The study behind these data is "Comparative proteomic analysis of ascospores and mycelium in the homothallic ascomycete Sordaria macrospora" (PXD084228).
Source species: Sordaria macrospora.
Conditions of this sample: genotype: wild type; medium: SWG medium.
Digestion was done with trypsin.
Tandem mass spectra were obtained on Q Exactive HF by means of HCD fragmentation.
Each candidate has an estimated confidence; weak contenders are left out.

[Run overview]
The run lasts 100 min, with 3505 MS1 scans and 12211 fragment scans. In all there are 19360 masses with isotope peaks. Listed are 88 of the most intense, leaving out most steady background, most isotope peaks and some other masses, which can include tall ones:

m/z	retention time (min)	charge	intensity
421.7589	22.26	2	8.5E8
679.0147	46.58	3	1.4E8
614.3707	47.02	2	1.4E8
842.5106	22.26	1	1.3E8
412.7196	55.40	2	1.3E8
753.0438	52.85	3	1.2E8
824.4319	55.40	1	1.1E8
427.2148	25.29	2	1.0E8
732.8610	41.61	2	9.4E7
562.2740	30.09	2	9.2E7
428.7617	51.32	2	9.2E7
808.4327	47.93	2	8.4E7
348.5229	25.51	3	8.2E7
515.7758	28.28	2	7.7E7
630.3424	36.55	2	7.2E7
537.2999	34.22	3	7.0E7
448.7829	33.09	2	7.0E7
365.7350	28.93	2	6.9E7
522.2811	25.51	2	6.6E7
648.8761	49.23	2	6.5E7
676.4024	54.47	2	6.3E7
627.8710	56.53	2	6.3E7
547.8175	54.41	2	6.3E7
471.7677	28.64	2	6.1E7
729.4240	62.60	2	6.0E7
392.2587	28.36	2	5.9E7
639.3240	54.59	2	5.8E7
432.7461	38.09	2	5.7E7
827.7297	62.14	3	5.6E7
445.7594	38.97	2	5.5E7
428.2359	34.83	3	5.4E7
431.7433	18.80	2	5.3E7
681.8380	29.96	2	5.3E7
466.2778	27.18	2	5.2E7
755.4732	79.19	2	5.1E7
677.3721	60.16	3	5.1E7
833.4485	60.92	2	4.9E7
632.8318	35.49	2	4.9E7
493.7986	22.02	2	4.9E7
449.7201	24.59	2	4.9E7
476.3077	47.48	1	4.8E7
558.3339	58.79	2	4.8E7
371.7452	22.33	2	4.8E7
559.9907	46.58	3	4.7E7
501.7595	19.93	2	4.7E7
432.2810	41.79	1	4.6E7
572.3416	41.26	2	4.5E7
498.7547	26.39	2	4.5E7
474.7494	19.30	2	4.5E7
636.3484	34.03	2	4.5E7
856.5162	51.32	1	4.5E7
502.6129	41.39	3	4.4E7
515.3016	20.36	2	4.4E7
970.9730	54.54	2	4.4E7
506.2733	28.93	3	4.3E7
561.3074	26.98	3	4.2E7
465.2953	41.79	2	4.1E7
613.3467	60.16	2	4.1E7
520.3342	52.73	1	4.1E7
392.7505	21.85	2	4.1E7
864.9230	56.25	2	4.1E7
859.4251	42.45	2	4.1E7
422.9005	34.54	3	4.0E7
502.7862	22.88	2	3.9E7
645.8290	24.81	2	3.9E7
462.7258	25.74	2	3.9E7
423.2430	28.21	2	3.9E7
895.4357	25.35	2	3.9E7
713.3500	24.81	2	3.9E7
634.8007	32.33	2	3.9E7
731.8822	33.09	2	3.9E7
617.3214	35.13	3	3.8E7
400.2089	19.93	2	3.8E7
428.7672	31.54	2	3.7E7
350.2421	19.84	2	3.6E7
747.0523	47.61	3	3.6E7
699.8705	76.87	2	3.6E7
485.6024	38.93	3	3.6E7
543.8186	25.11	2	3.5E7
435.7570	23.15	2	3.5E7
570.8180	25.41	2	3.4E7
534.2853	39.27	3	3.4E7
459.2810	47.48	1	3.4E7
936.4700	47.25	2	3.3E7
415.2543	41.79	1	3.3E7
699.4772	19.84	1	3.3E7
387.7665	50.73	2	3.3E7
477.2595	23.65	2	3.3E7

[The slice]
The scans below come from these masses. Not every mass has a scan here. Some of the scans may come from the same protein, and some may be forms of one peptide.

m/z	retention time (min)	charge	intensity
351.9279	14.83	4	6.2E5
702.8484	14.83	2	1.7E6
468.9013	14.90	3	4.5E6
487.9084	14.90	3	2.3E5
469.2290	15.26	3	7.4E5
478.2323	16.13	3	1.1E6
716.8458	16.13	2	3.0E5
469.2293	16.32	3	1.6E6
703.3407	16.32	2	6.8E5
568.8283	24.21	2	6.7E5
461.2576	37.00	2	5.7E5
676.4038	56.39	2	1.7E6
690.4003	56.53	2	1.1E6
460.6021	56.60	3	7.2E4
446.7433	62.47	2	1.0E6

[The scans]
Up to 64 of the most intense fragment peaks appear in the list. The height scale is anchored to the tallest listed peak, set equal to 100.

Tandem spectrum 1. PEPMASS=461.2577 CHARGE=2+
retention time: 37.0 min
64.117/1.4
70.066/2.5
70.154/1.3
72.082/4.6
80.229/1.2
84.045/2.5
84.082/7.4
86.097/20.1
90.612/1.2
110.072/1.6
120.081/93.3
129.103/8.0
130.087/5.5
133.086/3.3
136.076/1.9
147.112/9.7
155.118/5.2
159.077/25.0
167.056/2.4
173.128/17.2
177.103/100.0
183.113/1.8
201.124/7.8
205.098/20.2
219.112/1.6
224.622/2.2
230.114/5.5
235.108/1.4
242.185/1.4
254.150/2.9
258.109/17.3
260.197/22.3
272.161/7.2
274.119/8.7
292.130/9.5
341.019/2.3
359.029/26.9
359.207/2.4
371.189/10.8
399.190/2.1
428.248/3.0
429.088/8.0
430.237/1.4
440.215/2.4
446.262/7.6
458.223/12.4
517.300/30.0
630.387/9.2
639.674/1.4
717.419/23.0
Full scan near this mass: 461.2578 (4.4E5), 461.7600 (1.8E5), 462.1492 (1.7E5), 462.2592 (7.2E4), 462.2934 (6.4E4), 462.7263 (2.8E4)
Candidate: GFSLAE[Carbamidomethyl]LK (very likely)
From: 60S ribosomal protein L13 (SMACR_12601, A0A8S8ZXY5)
Peak labels:
64.117/1.4 <n/a>
70.066/2.5 <n/a>
70.154/1.3 <n/a>
72.082/4.6 <n/a>
80.229/1.2 <n/a>
84.045/2.5 <n/a>
84.082/7.4 <imm(K-NH3)>
86.097/20.1 <imm(L/I)>
90.612/1.2 <n/a>
110.072/1.6 <n/a>
120.081/93.3 <imm(F)>
129.103/8.0 <y1-H2O>
130.087/5.5 <y1-NH3>
133.086/3.3 <n/a>
136.076/1.9 <n/a>
147.112/9.7 <y1>
155.118/5.2 <n/a>
159.077/25.0 <n/a>
167.056/2.4 <n/a>
173.128/17.2 <internal SL-CO>
177.103/100.0 <a2>
183.113/1.8 <internal SL-H2O>
201.124/7.8 <internal SL>
205.098/20.2 <b2>
219.112/1.6 <n/a>
224.622/2.2 <n/a>
230.114/5.5 <internal AE[Carbamidomethyl]-CO>
235.108/1.4 <internal FS>
242.185/1.4 <y2-H2O>
254.150/2.9 <internal SLA-H2O>
258.109/17.3 <internal AE[Carbamidomethyl]>
260.197/22.3 <y2>
272.161/7.2 <internal SLA>
274.119/8.7 <b3-H2O>
292.130/9.5 <b3>
341.019/2.3 <n/a>
359.029/26.9 <n/a>
359.207/2.4 <y6²⁺>
371.189/10.8 <n/a>
399.190/2.1 <n/a>
428.248/3.0 <y3-H2O>
429.088/8.0 <n/a>
430.237/1.4 <n/a>
440.215/2.4 <n/a>
446.262/7.6 <y3>
458.223/12.4 <internal SLAE[Carbamidomethyl]>
517.300/30.0 <y4>
630.387/9.2 <y5>
639.674/1.4 <n/a>
717.419/23.0 <y6>

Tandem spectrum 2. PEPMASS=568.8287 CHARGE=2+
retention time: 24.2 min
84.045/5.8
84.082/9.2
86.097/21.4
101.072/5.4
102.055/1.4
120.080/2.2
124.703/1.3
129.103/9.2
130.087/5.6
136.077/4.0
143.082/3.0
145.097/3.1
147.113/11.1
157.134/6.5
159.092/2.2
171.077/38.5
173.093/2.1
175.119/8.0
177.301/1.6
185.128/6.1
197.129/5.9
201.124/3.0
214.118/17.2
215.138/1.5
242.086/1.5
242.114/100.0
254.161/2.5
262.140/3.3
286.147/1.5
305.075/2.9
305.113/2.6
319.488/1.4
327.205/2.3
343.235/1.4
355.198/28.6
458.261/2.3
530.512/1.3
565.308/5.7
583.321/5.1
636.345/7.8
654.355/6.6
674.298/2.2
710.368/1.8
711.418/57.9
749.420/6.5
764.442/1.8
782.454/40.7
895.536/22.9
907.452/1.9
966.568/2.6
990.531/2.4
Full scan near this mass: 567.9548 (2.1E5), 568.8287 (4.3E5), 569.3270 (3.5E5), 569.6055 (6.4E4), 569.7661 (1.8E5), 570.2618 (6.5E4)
Candidate: [Formyl]-AAALAPRPVDK (very likely)
From: 60S ribosomal protein L13 (SMACR_12601, A0A8S8ZXY5)
Peak labels:
84.045/5.8 <n/a>
84.082/9.2 <imm(K-NH3)>
86.097/21.4 <imm(L/I)>
101.072/5.4 <n/a>
102.055/1.4 <n/a>
120.080/2.2 <n/a>
124.703/1.3 <n/a>
129.103/9.2 <y1-H2O>
130.087/5.6 <y1-NH3>
136.077/4.0 <n/a>
143.082/3.0 <a2>
145.097/3.1 <n/a>
147.113/11.1 <y1>
157.134/6.5 <internal AL-CO>
159.092/2.2 <n/a>
171.077/38.5 <b2>
173.093/2.1 <n/a>
175.119/8.0 <n/a>
177.301/1.6 <n/a>
185.128/6.1 <internal AL>
197.129/5.9 <internal PV>
201.124/3.0 <n/a>
214.118/17.2 <a3>
215.138/1.5 <n/a>
242.086/1.5 <n/a>
242.114/100.0 <b3>
254.161/2.5 <internal PR>
262.140/3.3 <y2>
286.147/1.5 <n/a>
305.075/2.9 <n/a>
305.113/2.6 <n/a>
319.488/1.4 <n/a>
327.205/2.3 <a4>
343.235/1.4 <n/a>
355.198/28.6 <b4>
458.261/2.3 <y4>
530.512/1.3 <n/a>
565.308/5.7 <internal PRPVD>
583.321/5.1 <n/a>
636.345/7.8 <n/a>
654.355/6.6 <n/a>
674.298/2.2 <n/a>
710.368/1.8 <n/a>
711.418/57.9 <y6>
749.420/6.5 <n/a>
764.442/1.8 <y7-H2O>
782.454/40.7 <y7>
895.536/22.9 <y8>
907.452/1.9 <n/a>
966.568/2.6 <y9>
990.531/2.4 <b10>

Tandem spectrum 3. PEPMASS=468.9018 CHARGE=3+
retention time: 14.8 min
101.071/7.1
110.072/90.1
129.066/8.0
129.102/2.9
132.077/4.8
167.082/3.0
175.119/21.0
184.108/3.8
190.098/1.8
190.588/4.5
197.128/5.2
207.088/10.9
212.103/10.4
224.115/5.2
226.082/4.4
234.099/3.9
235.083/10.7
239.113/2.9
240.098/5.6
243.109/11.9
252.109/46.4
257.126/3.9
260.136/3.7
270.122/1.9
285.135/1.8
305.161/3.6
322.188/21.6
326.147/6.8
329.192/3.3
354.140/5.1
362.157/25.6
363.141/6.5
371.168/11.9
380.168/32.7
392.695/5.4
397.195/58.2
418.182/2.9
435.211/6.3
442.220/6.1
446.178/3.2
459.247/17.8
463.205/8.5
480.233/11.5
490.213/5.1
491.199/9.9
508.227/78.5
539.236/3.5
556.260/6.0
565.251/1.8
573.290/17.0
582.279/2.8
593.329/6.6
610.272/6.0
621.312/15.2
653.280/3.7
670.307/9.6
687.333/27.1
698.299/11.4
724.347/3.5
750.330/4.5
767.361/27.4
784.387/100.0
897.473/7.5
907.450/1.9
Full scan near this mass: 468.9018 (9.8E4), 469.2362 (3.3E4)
Candidate: HNQQIPNNHFR (near certain)
From: 60S ribosomal protein L13 (SMACR_12601, A0A8S8ZXY5)
Peak labels:
101.071/7.1 <imm(Q)>
110.072/90.1 <imm(H)>
129.066/8.0 <n/a>
129.102/2.9 <n/a>
132.077/4.8 <n/a>
167.082/3.0 <n/a>
175.119/21.0 <y1>
184.108/3.8 <internal PN-CO>
190.098/1.8 <n/a>
190.588/4.5 <b3²⁺>
197.128/5.2 <n/a>
207.088/10.9 <n/a>
212.103/10.4 <internal PN>
224.115/5.2 <a2>
226.082/4.4 <n/a>
234.099/3.9 <b2-H2O>
235.083/10.7 <b2-NH3>
239.113/2.9 <n/a>
240.098/5.6 <n/a>
243.109/11.9 <internal NQ>
252.109/46.4 <b2>
257.126/3.9 <internal QQ>
260.136/3.7 <n/a>
270.122/1.9 <n/a>
285.135/1.8 <internal HF>
305.161/3.6 <y2-NH3>
322.188/21.6 <y2>
326.147/6.8 <internal PNN>
329.192/3.3 <n/a>
354.140/5.1 <n/a>
362.157/25.6 <b3-H2O>
363.141/6.5 <b3-NH3>
371.168/11.9 <internal NQQ>
380.168/32.7 <b3>
392.695/5.4 <y6²⁺>
397.195/58.2 <n/a>
418.182/2.9 <n/a>
435.211/6.3 <n/a>
442.220/6.1 <y3-NH3>
446.178/3.2 <n/a>
459.247/17.8 <y3>
463.205/8.5 <internal PNNH>
480.233/11.5 <a4>
490.213/5.1 <b4-H2O>
491.199/9.9 <b4-NH3>
508.227/78.5 <b4>
539.236/3.5 <n/a>
556.260/6.0 <y4-NH3>
565.251/1.8 <n/a>
573.290/17.0 <y4>
582.279/2.8 <n/a>
593.329/6.6 <n/a>
610.272/6.0 <internal PNNHF>
621.312/15.2 <b5>
653.280/3.7 <n/a>
670.307/9.6 <y5-NH3>
687.333/27.1 <y5>
698.299/11.4 <n/a>
724.347/3.5 <n/a>
750.330/4.5 <n/a>
767.361/27.4 <y6-NH3>
784.387/100.0 <y6>
897.473/7.5 <y7>
907.450/1.9 <n/a>

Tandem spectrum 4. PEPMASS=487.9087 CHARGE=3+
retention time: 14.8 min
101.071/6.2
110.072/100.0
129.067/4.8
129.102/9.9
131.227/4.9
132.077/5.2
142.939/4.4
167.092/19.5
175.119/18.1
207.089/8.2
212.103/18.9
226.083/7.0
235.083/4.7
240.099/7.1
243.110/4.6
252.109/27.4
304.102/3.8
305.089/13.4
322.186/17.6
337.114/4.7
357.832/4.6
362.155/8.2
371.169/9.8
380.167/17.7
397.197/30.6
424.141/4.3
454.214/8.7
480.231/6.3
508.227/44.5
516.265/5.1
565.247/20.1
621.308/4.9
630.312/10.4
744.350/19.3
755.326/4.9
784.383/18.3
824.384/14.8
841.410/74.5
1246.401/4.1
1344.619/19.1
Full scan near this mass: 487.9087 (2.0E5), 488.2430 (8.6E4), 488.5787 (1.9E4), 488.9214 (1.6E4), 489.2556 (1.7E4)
Compared with scan 3, this peptide measures about 57.02 Da heavier. Recurring here: that scan's b2, b3, b4, b5, y1 and y2. Moved by the same mass: scan 3's y3 to 516.265, y4 to 630.312, y5 to 744.350, y6 to 841.410.
Candidate: HNQQIPNNH[Carbamidomethyl]FR (very likely)
From: 60S ribosomal protein L13 (SMACR_12601, A0A8S8ZXY5)
Peak labels:
101.071/6.2 <imm(Q)>
110.072/100.0 <imm(H)>
129.067/4.8 <n/a>
129.102/9.9 <n/a>
131.227/4.9 <n/a>
132.077/5.2 <n/a>
142.939/4.4 <n/a>
167.092/19.5 <n/a>
175.119/18.1 <y1>
207.089/8.2 <n/a>
212.103/18.9 <internal PN>
226.083/7.0 <n/a>
235.083/4.7 <b2-NH3>
240.099/7.1 <n/a>
243.110/4.6 <internal NQ>
252.109/27.4 <b2>
304.102/3.8 <n/a>
305.089/13.4 <n/a>
322.186/17.6 <y2>
337.114/4.7 <n/a>
357.832/4.6 <n/a>
362.155/8.2 <b3-H2O>
371.169/9.8 <internal NQQ>
380.167/17.7 <b3>
397.197/30.6 <n/a>
424.141/4.3 <n/a>
454.214/8.7 <n/a>
480.231/6.3 <a4>
508.227/44.5 <b4>
516.265/5.1 <y3>
565.247/20.1 <n/a>
621.308/4.9 <b5>
630.312/10.4 <y4>
744.350/19.3 <y5>
755.326/4.9 <n/a>
784.383/18.3 <n/a>
824.384/14.8 <y6-NH3>
841.410/74.5 <y6>
1246.401/4.1 <n/a>
1344.619/19.1 <n/a>

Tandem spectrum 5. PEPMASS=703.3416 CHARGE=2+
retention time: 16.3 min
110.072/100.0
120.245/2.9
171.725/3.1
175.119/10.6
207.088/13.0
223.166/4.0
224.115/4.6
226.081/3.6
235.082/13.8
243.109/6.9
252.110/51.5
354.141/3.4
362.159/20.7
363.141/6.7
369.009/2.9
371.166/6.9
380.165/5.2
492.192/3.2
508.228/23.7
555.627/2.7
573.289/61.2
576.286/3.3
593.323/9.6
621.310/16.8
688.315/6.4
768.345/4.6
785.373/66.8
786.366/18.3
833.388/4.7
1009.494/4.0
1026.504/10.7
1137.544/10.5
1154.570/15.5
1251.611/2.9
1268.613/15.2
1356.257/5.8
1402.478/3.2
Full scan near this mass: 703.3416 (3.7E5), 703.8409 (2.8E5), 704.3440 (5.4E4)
Against scan 3, this peptide measures about 0.99 Da heavier. The peaks in common include that scan's b2, b3, b4, b5, y1 and y4. Shifted by that mass: scan 3's y5 to 688.315, y6 to 785.373.
Candidate: HNQQIPN[Deamidated]NHFR (near certain)
From: 60S ribosomal protein L13 (SMACR_12601, A0A8S8ZXY5)
Peak labels:
110.072/100.0 <imm(H)>
120.245/2.9 <n/a>
171.725/3.1 <n/a>
175.119/10.6 <y1>
207.088/13.0 <n/a>
223.166/4.0 <n/a>
224.115/4.6 <a2>
226.081/3.6 <n/a>
235.082/13.8 <b2-NH3>
243.109/6.9 <internal NQ>
252.110/51.5 <b2>
354.141/3.4 <n/a>
362.159/20.7 <b3-H2O>
363.141/6.7 <b3-NH3>
369.009/2.9 <n/a>
371.166/6.9 <internal NQQ>
380.165/5.2 <b3>
492.192/3.2 <n/a>
508.228/23.7 <b4>
555.627/2.7 <n/a>
573.289/61.2 <y4>
576.286/3.3 <n/a>
593.323/9.6 <n/a>
621.310/16.8 <b5>
688.315/6.4 <y5>
768.345/4.6 <y6-NH3>
785.373/66.8 <y6>
786.366/18.3 <n/a>
833.388/4.7 <b7>
1009.494/4.0 <y8-NH3>
1026.504/10.7 <y8>
1137.544/10.5 <y9-NH3>
1154.570/15.5 <y9>
1251.611/2.9 <n/a>
1268.613/15.2 <y10>
1356.257/5.8 <n/a>
1402.478/3.2 <n/a>

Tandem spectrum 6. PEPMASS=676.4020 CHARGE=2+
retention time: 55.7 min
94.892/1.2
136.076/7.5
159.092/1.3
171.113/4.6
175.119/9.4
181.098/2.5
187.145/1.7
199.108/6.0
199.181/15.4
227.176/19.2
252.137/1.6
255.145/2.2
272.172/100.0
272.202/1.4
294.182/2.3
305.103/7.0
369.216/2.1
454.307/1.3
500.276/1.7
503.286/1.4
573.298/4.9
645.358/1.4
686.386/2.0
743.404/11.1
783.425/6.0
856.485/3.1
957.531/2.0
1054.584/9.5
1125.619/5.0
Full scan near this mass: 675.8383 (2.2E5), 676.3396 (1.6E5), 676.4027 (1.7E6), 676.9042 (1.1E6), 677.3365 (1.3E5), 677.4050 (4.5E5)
Candidate: LLAPTIGISVDPR (near certain)
From: 60S ribosomal protein L13 (SMACR_12601, A0A8S8ZXY5)
Peak labels:
94.892/1.2 <n/a>
136.076/7.5 <n/a>
159.092/1.3 <n/a>
171.113/4.6 <internal IG>
175.119/9.4 <y1>
181.098/2.5 <internal PT-H2O>
187.145/1.7 <n/a>
199.108/6.0 <internal PT>
199.181/15.4 <a2>
227.176/19.2 <b2>
252.137/1.6 <n/a>
255.145/2.2 <y2-NH3>
272.172/100.0 <y2>
272.202/1.4 <n/a>
294.182/2.3 <n/a>
305.103/7.0 <n/a>
369.216/2.1 <internal PTIG>
454.307/1.3 <n/a>
500.276/1.7 <n/a>
503.286/1.4 <n/a>
573.298/4.9 <y5>
645.358/1.4 <n/a>
686.386/2.0 <y6>
743.404/11.1 <y7>
783.425/6.0 <n/a>
856.485/3.1 <y8>
957.531/2.0 <y9>
1054.584/9.5 <y10>
1125.619/5.0 <y11>

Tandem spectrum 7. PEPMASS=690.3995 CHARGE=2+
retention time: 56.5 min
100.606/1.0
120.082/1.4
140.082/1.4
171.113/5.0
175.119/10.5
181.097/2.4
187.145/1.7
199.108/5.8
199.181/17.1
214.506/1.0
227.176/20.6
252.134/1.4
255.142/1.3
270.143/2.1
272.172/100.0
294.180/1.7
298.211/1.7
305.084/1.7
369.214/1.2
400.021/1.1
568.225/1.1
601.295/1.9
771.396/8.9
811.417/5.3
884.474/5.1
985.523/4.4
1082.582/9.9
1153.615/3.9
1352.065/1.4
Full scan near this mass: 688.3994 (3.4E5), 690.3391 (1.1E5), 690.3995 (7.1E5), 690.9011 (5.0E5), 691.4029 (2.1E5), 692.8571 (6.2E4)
Compared with scan 6, the neutral mass is about 27.99 Da heavier. Shared peaks include scan 6's b2, y1 and y2. Moved by the same mass: scan 6's y5 to 601.295, y7 to 771.396, y8 to 884.474, y9 to 985.523, y10 to 1082.582.
Candidate: LLAPTIGIS[Formyl]VDPR (very likely)
From: 60S ribosomal protein L13 (SMACR_12601, A0A8S8ZXY5)
Peak labels:
100.606/1.0 <n/a>
120.082/1.4 <n/a>
140.082/1.4 <n/a>
171.113/5.0 <internal IG>
175.119/10.5 <y1>
181.097/2.4 <internal PT-H2O>
187.145/1.7 <n/a>
199.108/5.8 <internal PT>
199.181/17.1 <a2>
214.506/1.0 <n/a>
227.176/20.6 <b2>
252.134/1.4 <internal APT-H2O>
255.142/1.3 <y2-NH3>
270.143/2.1 <internal APT>
272.172/100.0 <y2>
294.180/1.7 <n/a>
298.211/1.7 <b3>
305.084/1.7 <n/a>
369.214/1.2 <internal PTIG>
400.021/1.1 <n/a>
568.225/1.1 <n/a>
601.295/1.9 <y5>
771.396/8.9 <y7>
811.417/5.3 <n/a>
884.474/5.1 <y8>
985.523/4.4 <y9>
1082.582/9.9 <y10>
1153.615/3.9 <y11>
1352.065/1.4 <n/a>

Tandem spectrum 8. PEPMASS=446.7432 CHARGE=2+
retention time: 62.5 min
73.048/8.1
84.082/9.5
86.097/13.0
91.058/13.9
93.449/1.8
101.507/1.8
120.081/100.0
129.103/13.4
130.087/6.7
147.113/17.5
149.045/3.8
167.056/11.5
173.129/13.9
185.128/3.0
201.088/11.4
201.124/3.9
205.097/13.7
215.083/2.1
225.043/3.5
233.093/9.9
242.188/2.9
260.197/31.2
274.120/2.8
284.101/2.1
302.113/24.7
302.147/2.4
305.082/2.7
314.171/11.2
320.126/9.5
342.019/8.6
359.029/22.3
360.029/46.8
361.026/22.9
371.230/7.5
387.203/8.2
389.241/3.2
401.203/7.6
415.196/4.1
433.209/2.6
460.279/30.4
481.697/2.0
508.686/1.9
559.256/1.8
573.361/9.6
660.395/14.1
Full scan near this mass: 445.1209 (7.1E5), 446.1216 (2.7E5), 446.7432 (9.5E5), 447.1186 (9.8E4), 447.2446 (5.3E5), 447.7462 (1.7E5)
Candidate: [Formyl]-GFSLAELK (very likely)
From: 60S ribosomal protein L13 (SMACR_12601, A0A8S8ZXY5)
Peak labels:
73.048/8.1 <n/a>
84.082/9.5 <imm(K-NH3)>
86.097/13.0 <imm(L/I)>
91.058/13.9 <n/a>
93.449/1.8 <n/a>
101.507/1.8 <n/a>
120.081/100.0 <imm(F)>
129.103/13.4 <y1-H2O>
130.087/6.7 <y1-NH3>
147.113/17.5 <y1>
149.045/3.8 <n/a>
167.056/11.5 <n/a>
173.129/13.9 <internal SL-CO>
185.128/3.0 <internal LA>
201.088/11.4 <internal AE>
201.124/3.9 <internal SL>
205.097/13.7 <a2>
215.083/2.1 <b2-H2O>
225.043/3.5 <n/a>
233.093/9.9 <b2>
242.188/2.9 <y2-H2O>
260.197/31.2 <y2>
274.120/2.8 <n/a>
284.101/2.1 <n/a>
302.113/24.7 <b3-H2O>
302.147/2.4 <n/a>
305.082/2.7 <n/a>
314.171/11.2 <internal LAE>
320.126/9.5 <b3>
342.019/8.6 <n/a>
359.029/22.3 <n/a>
360.029/46.8 <n/a>
361.026/22.9 <n/a>
371.230/7.5 <y3-H2O>
387.203/8.2 <n/a>
389.241/3.2 <y3>
401.203/7.6 <internal SLAE>
415.196/4.1 <b4-H2O>
433.209/2.6 <b4>
460.279/30.4 <y4>
481.697/2.0 <n/a>
508.686/1.9 <n/a>
559.256/1.8 <n/a>
573.361/9.6 <y5>
660.395/14.1 <y6>

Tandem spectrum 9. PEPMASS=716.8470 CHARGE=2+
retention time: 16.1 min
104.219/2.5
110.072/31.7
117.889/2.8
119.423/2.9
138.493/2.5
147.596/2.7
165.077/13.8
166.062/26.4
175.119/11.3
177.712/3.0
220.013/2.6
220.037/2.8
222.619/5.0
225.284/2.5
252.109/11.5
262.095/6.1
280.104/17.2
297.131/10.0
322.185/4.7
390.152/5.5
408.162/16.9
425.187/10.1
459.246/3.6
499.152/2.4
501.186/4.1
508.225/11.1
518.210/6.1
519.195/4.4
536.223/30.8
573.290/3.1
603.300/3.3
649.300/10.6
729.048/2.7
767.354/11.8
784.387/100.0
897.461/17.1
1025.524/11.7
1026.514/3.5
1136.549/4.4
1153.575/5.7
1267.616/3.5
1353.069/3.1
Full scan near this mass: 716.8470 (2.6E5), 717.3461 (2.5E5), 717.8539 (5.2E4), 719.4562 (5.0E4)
Against scan 3, this peptide measures about 28.00 Da heavier. Recurring here: that scan's y1, y2, y3, y4, y6 and y7. Moved by the same mass: that scan's b2 to 280.104, b3 to 408.162, b4 to 536.223, b5 to 649.300.
Candidate: [Formyl]-HNQQIPNNHFR (very likely)
From: 60S ribosomal protein L13 (SMACR_12601, A0A8S8ZXY5)
Peak labels:
104.219/2.5 <n/a>
110.072/31.7 <imm(H)>
117.889/2.8 <n/a>
119.423/2.9 <n/a>
138.493/2.5 <n/a>
147.596/2.7 <n/a>
165.077/13.8 <n/a>
166.062/26.4 <b1>
175.119/11.3 <y1>
177.712/3.0 <n/a>
220.013/2.6 <n/a>
220.037/2.8 <n/a>
222.619/5.0 <n/a>
225.284/2.5 <n/a>
252.109/11.5 <a2>
262.095/6.1 <b2-H2O>
280.104/17.2 <b2>
297.131/10.0 <n/a>
322.185/4.7 <y2>
390.152/5.5 <b3-H2O>
408.162/16.9 <b3>
425.187/10.1 <n/a>
459.246/3.6 <y3>
499.152/2.4 <n/a>
501.186/4.1 <n/a>
508.225/11.1 <a4>
518.210/6.1 <b4-H2O>
519.195/4.4 <b4-NH3>
536.223/30.8 <b4>
573.290/3.1 <y4>
603.300/3.3 <n/a>
649.300/10.6 <b5>
729.048/2.7 <n/a>
767.354/11.8 <y6-NH3>
784.387/100.0 <y6>
897.461/17.1 <y7>
1025.524/11.7 <y8>
1026.514/3.5 <n/a>
1136.549/4.4 <y9-NH3>
1153.575/5.7 <y9>
1267.616/3.5 <y10>
1353.069/3.1 <n/a>

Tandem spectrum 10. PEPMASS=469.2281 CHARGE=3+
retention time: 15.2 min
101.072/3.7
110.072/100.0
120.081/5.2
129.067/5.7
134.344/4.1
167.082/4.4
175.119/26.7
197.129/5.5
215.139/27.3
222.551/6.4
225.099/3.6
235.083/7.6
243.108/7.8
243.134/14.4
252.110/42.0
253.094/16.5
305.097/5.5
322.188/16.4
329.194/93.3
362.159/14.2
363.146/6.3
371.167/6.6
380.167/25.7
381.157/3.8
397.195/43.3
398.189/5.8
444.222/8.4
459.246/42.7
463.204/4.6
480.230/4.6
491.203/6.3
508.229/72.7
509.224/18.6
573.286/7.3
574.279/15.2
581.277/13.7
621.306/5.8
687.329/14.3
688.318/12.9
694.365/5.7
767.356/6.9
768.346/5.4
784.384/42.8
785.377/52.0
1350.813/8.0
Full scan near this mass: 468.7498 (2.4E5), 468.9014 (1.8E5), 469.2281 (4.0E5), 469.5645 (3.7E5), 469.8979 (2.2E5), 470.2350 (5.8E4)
Same neutral mass as scan 5, at another charge. A modification may sit on another residue here, which would move the fragments between the two sites. Recurring here: that scan's b2, b3, b4, b5, y1, y5 and y6.
Candidate: HNQQIPNN[Deamidated]HFR (likely); or HNQQIPN[Deamidated]NHFR (long shot)
Localization is not certain.
From: 60S ribosomal protein L13 (SMACR_12601, A0A8S8ZXY5)
Peak labels, assuming the first:
101.072/3.7 <imm(Q)>
110.072/100.0 <imm(H)>
120.081/5.2 <imm(F)>
129.067/5.7 <n/a>
134.344/4.1 <n/a>
167.082/4.4 <n/a>
175.119/26.7 <y1>
197.129/5.5 <n/a>
215.139/27.3 <n/a>
222.551/6.4 <n/a>
225.099/3.6 <internal N[Deamidated]H-CO>
235.083/7.6 <b2-NH3>
243.108/7.8 <internal NQ>
243.134/14.4 <n/a>
252.110/42.0 <b2>
253.094/16.5 <internal N[Deamidated]H>
305.097/5.5 <n/a>
322.188/16.4 <y2>
329.194/93.3 <n/a>
362.159/14.2 <b3-H2O>
363.146/6.3 <b3-NH3>
371.167/6.6 <internal NQQ>
380.167/25.7 <b3>
381.157/3.8 <n/a>
397.195/43.3 <n/a>
398.189/5.8 <n/a>
444.222/8.4 <n/a>
459.246/42.7 <y3>
463.204/4.6 <n/a>
480.230/4.6 <a4>
491.203/6.3 <b4-NH3>
508.229/72.7 <b4>
509.224/18.6 <n/a>
573.286/7.3 <n/a>
574.279/15.2 <y4>
581.277/13.7 <n/a>
621.306/5.8 <b5>
687.329/14.3 <n/a>
688.318/12.9 <y5>
694.365/5.7 <n/a>
767.356/6.9 <n/a>
768.346/5.4 <y6-NH3>
784.384/42.8 <n/a>
785.377/52.0 <y6>
1350.813/8.0 <n/a>

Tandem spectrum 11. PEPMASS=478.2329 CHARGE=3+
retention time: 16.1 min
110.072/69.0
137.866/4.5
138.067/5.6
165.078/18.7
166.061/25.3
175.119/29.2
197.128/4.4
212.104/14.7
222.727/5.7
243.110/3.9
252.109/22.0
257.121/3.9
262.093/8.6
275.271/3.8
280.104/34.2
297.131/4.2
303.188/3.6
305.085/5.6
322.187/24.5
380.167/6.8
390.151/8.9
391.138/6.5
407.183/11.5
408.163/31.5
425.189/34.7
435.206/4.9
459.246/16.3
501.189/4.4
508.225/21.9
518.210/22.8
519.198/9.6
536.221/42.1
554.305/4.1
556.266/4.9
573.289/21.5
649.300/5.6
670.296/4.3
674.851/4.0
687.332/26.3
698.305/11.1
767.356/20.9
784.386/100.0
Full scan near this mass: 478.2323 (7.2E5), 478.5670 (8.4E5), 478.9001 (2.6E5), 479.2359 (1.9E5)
Same neutral mass as scan 9, in a different charge state and at about the same time. The peaks in common include that scan's b3, b4, b5, y1, y2, y3, y4 and y6.
Candidate: [Formyl]-HNQQIPNNHFR (very likely)
From: 60S ribosomal protein L13 (SMACR_12601, A0A8S8ZXY5)
Peak labels:
110.072/69.0 <imm(H)>
137.866/4.5 <n/a>
138.067/5.6 <a1>
165.078/18.7 <n/a>
166.061/25.3 <b1>
175.119/29.2 <y1>
197.128/4.4 <n/a>
212.104/14.7 <internal PN>
222.727/5.7 <n/a>
243.110/3.9 <internal NQ>
252.109/22.0 <a2>
257.121/3.9 <n/a>
262.093/8.6 <b2-H2O>
275.271/3.8 <n/a>
280.104/34.2 <b2>
297.131/4.2 <n/a>
303.188/3.6 <n/a>
305.085/5.6 <n/a>
322.187/24.5 <y2>
380.167/6.8 <a3>
390.151/8.9 <b3-H2O>
391.138/6.5 <b3-NH3>
407.183/11.5 <n/a>
408.163/31.5 <b3>
425.189/34.7 <n/a>
435.206/4.9 <n/a>
459.246/16.3 <y3>
501.189/4.4 <n/a>
508.225/21.9 <a4>
518.210/22.8 <b4-H2O>
519.198/9.6 <b4-NH3>
536.221/42.1 <b4>
554.305/4.1 <n/a>
556.266/4.9 <n/a>
573.289/21.5 <y4>
649.300/5.6 <b5>
670.296/4.3 <n/a>
674.851/4.0 <n/a>
687.332/26.3 <y5>
698.305/11.1 <n/a>
767.356/20.9 <y6-NH3>
784.386/100.0 <y6>

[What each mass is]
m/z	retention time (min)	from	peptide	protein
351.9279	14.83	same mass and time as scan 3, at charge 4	HNQQIPNNHFR	60S ribosomal protein L13 (A0A8S8ZXY5)
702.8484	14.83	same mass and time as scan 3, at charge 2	HNQQIPNNHFR	60S ribosomal protein L13 (A0A8S8ZXY5)
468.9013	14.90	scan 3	HNQQIPNNHFR	60S ribosomal protein L13 (A0A8S8ZXY5)
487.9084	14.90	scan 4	HNQQIPNNH[Carbamidomethyl]FR	60S ribosomal protein L13 (A0A8S8ZXY5)
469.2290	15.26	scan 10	HNQQIPNN[Deamidated]HFR (site uncertain)	60S ribosomal protein L13 (A0A8S8ZXY5)
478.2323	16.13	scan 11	[Formyl]-HNQQIPNNHFR	60S ribosomal protein L13 (A0A8S8ZXY5)
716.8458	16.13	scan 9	[Formyl]-HNQQIPNNHFR	60S ribosomal protein L13 (A0A8S8ZXY5)
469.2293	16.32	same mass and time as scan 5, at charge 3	HNQQIPN[Deamidated]NHFR	60S ribosomal protein L13 (A0A8S8ZXY5)
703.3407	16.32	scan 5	HNQQIPN[Deamidated]NHFR	60S ribosomal protein L13 (A0A8S8ZXY5)
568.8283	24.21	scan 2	[Formyl]-AAALAPRPVDK	60S ribosomal protein L13 (A0A8S8ZXY5)
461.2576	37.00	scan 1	GFSLAE[Carbamidomethyl]LK	60S ribosomal protein L13 (A0A8S8ZXY5)
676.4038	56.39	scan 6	LLAPTIGISVDPR	60S ribosomal protein L13 (A0A8S8ZXY5)
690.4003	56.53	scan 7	LLAPTIGIS[Formyl]VDPR	60S ribosomal protein L13 (A0A8S8ZXY5)
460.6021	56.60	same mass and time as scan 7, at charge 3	LLAPTIGIS[Formyl]VDPR	60S ribosomal protein L13 (A0A8S8ZXY5)
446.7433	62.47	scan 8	[Formyl]-GFSLAELK	60S ribosomal protein L13 (A0A8S8ZXY5)

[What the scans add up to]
- Scans 1, 2, 3, 4, 5, 6, 7, 8, 9, 10 and 11: 4 peptides of 60S ribosomal protein L13 (SMACR_12601, A0A8S8ZXY5). These scans cover residues 5-15, 43-53, 74-81 and 88-100 of its 214 residues.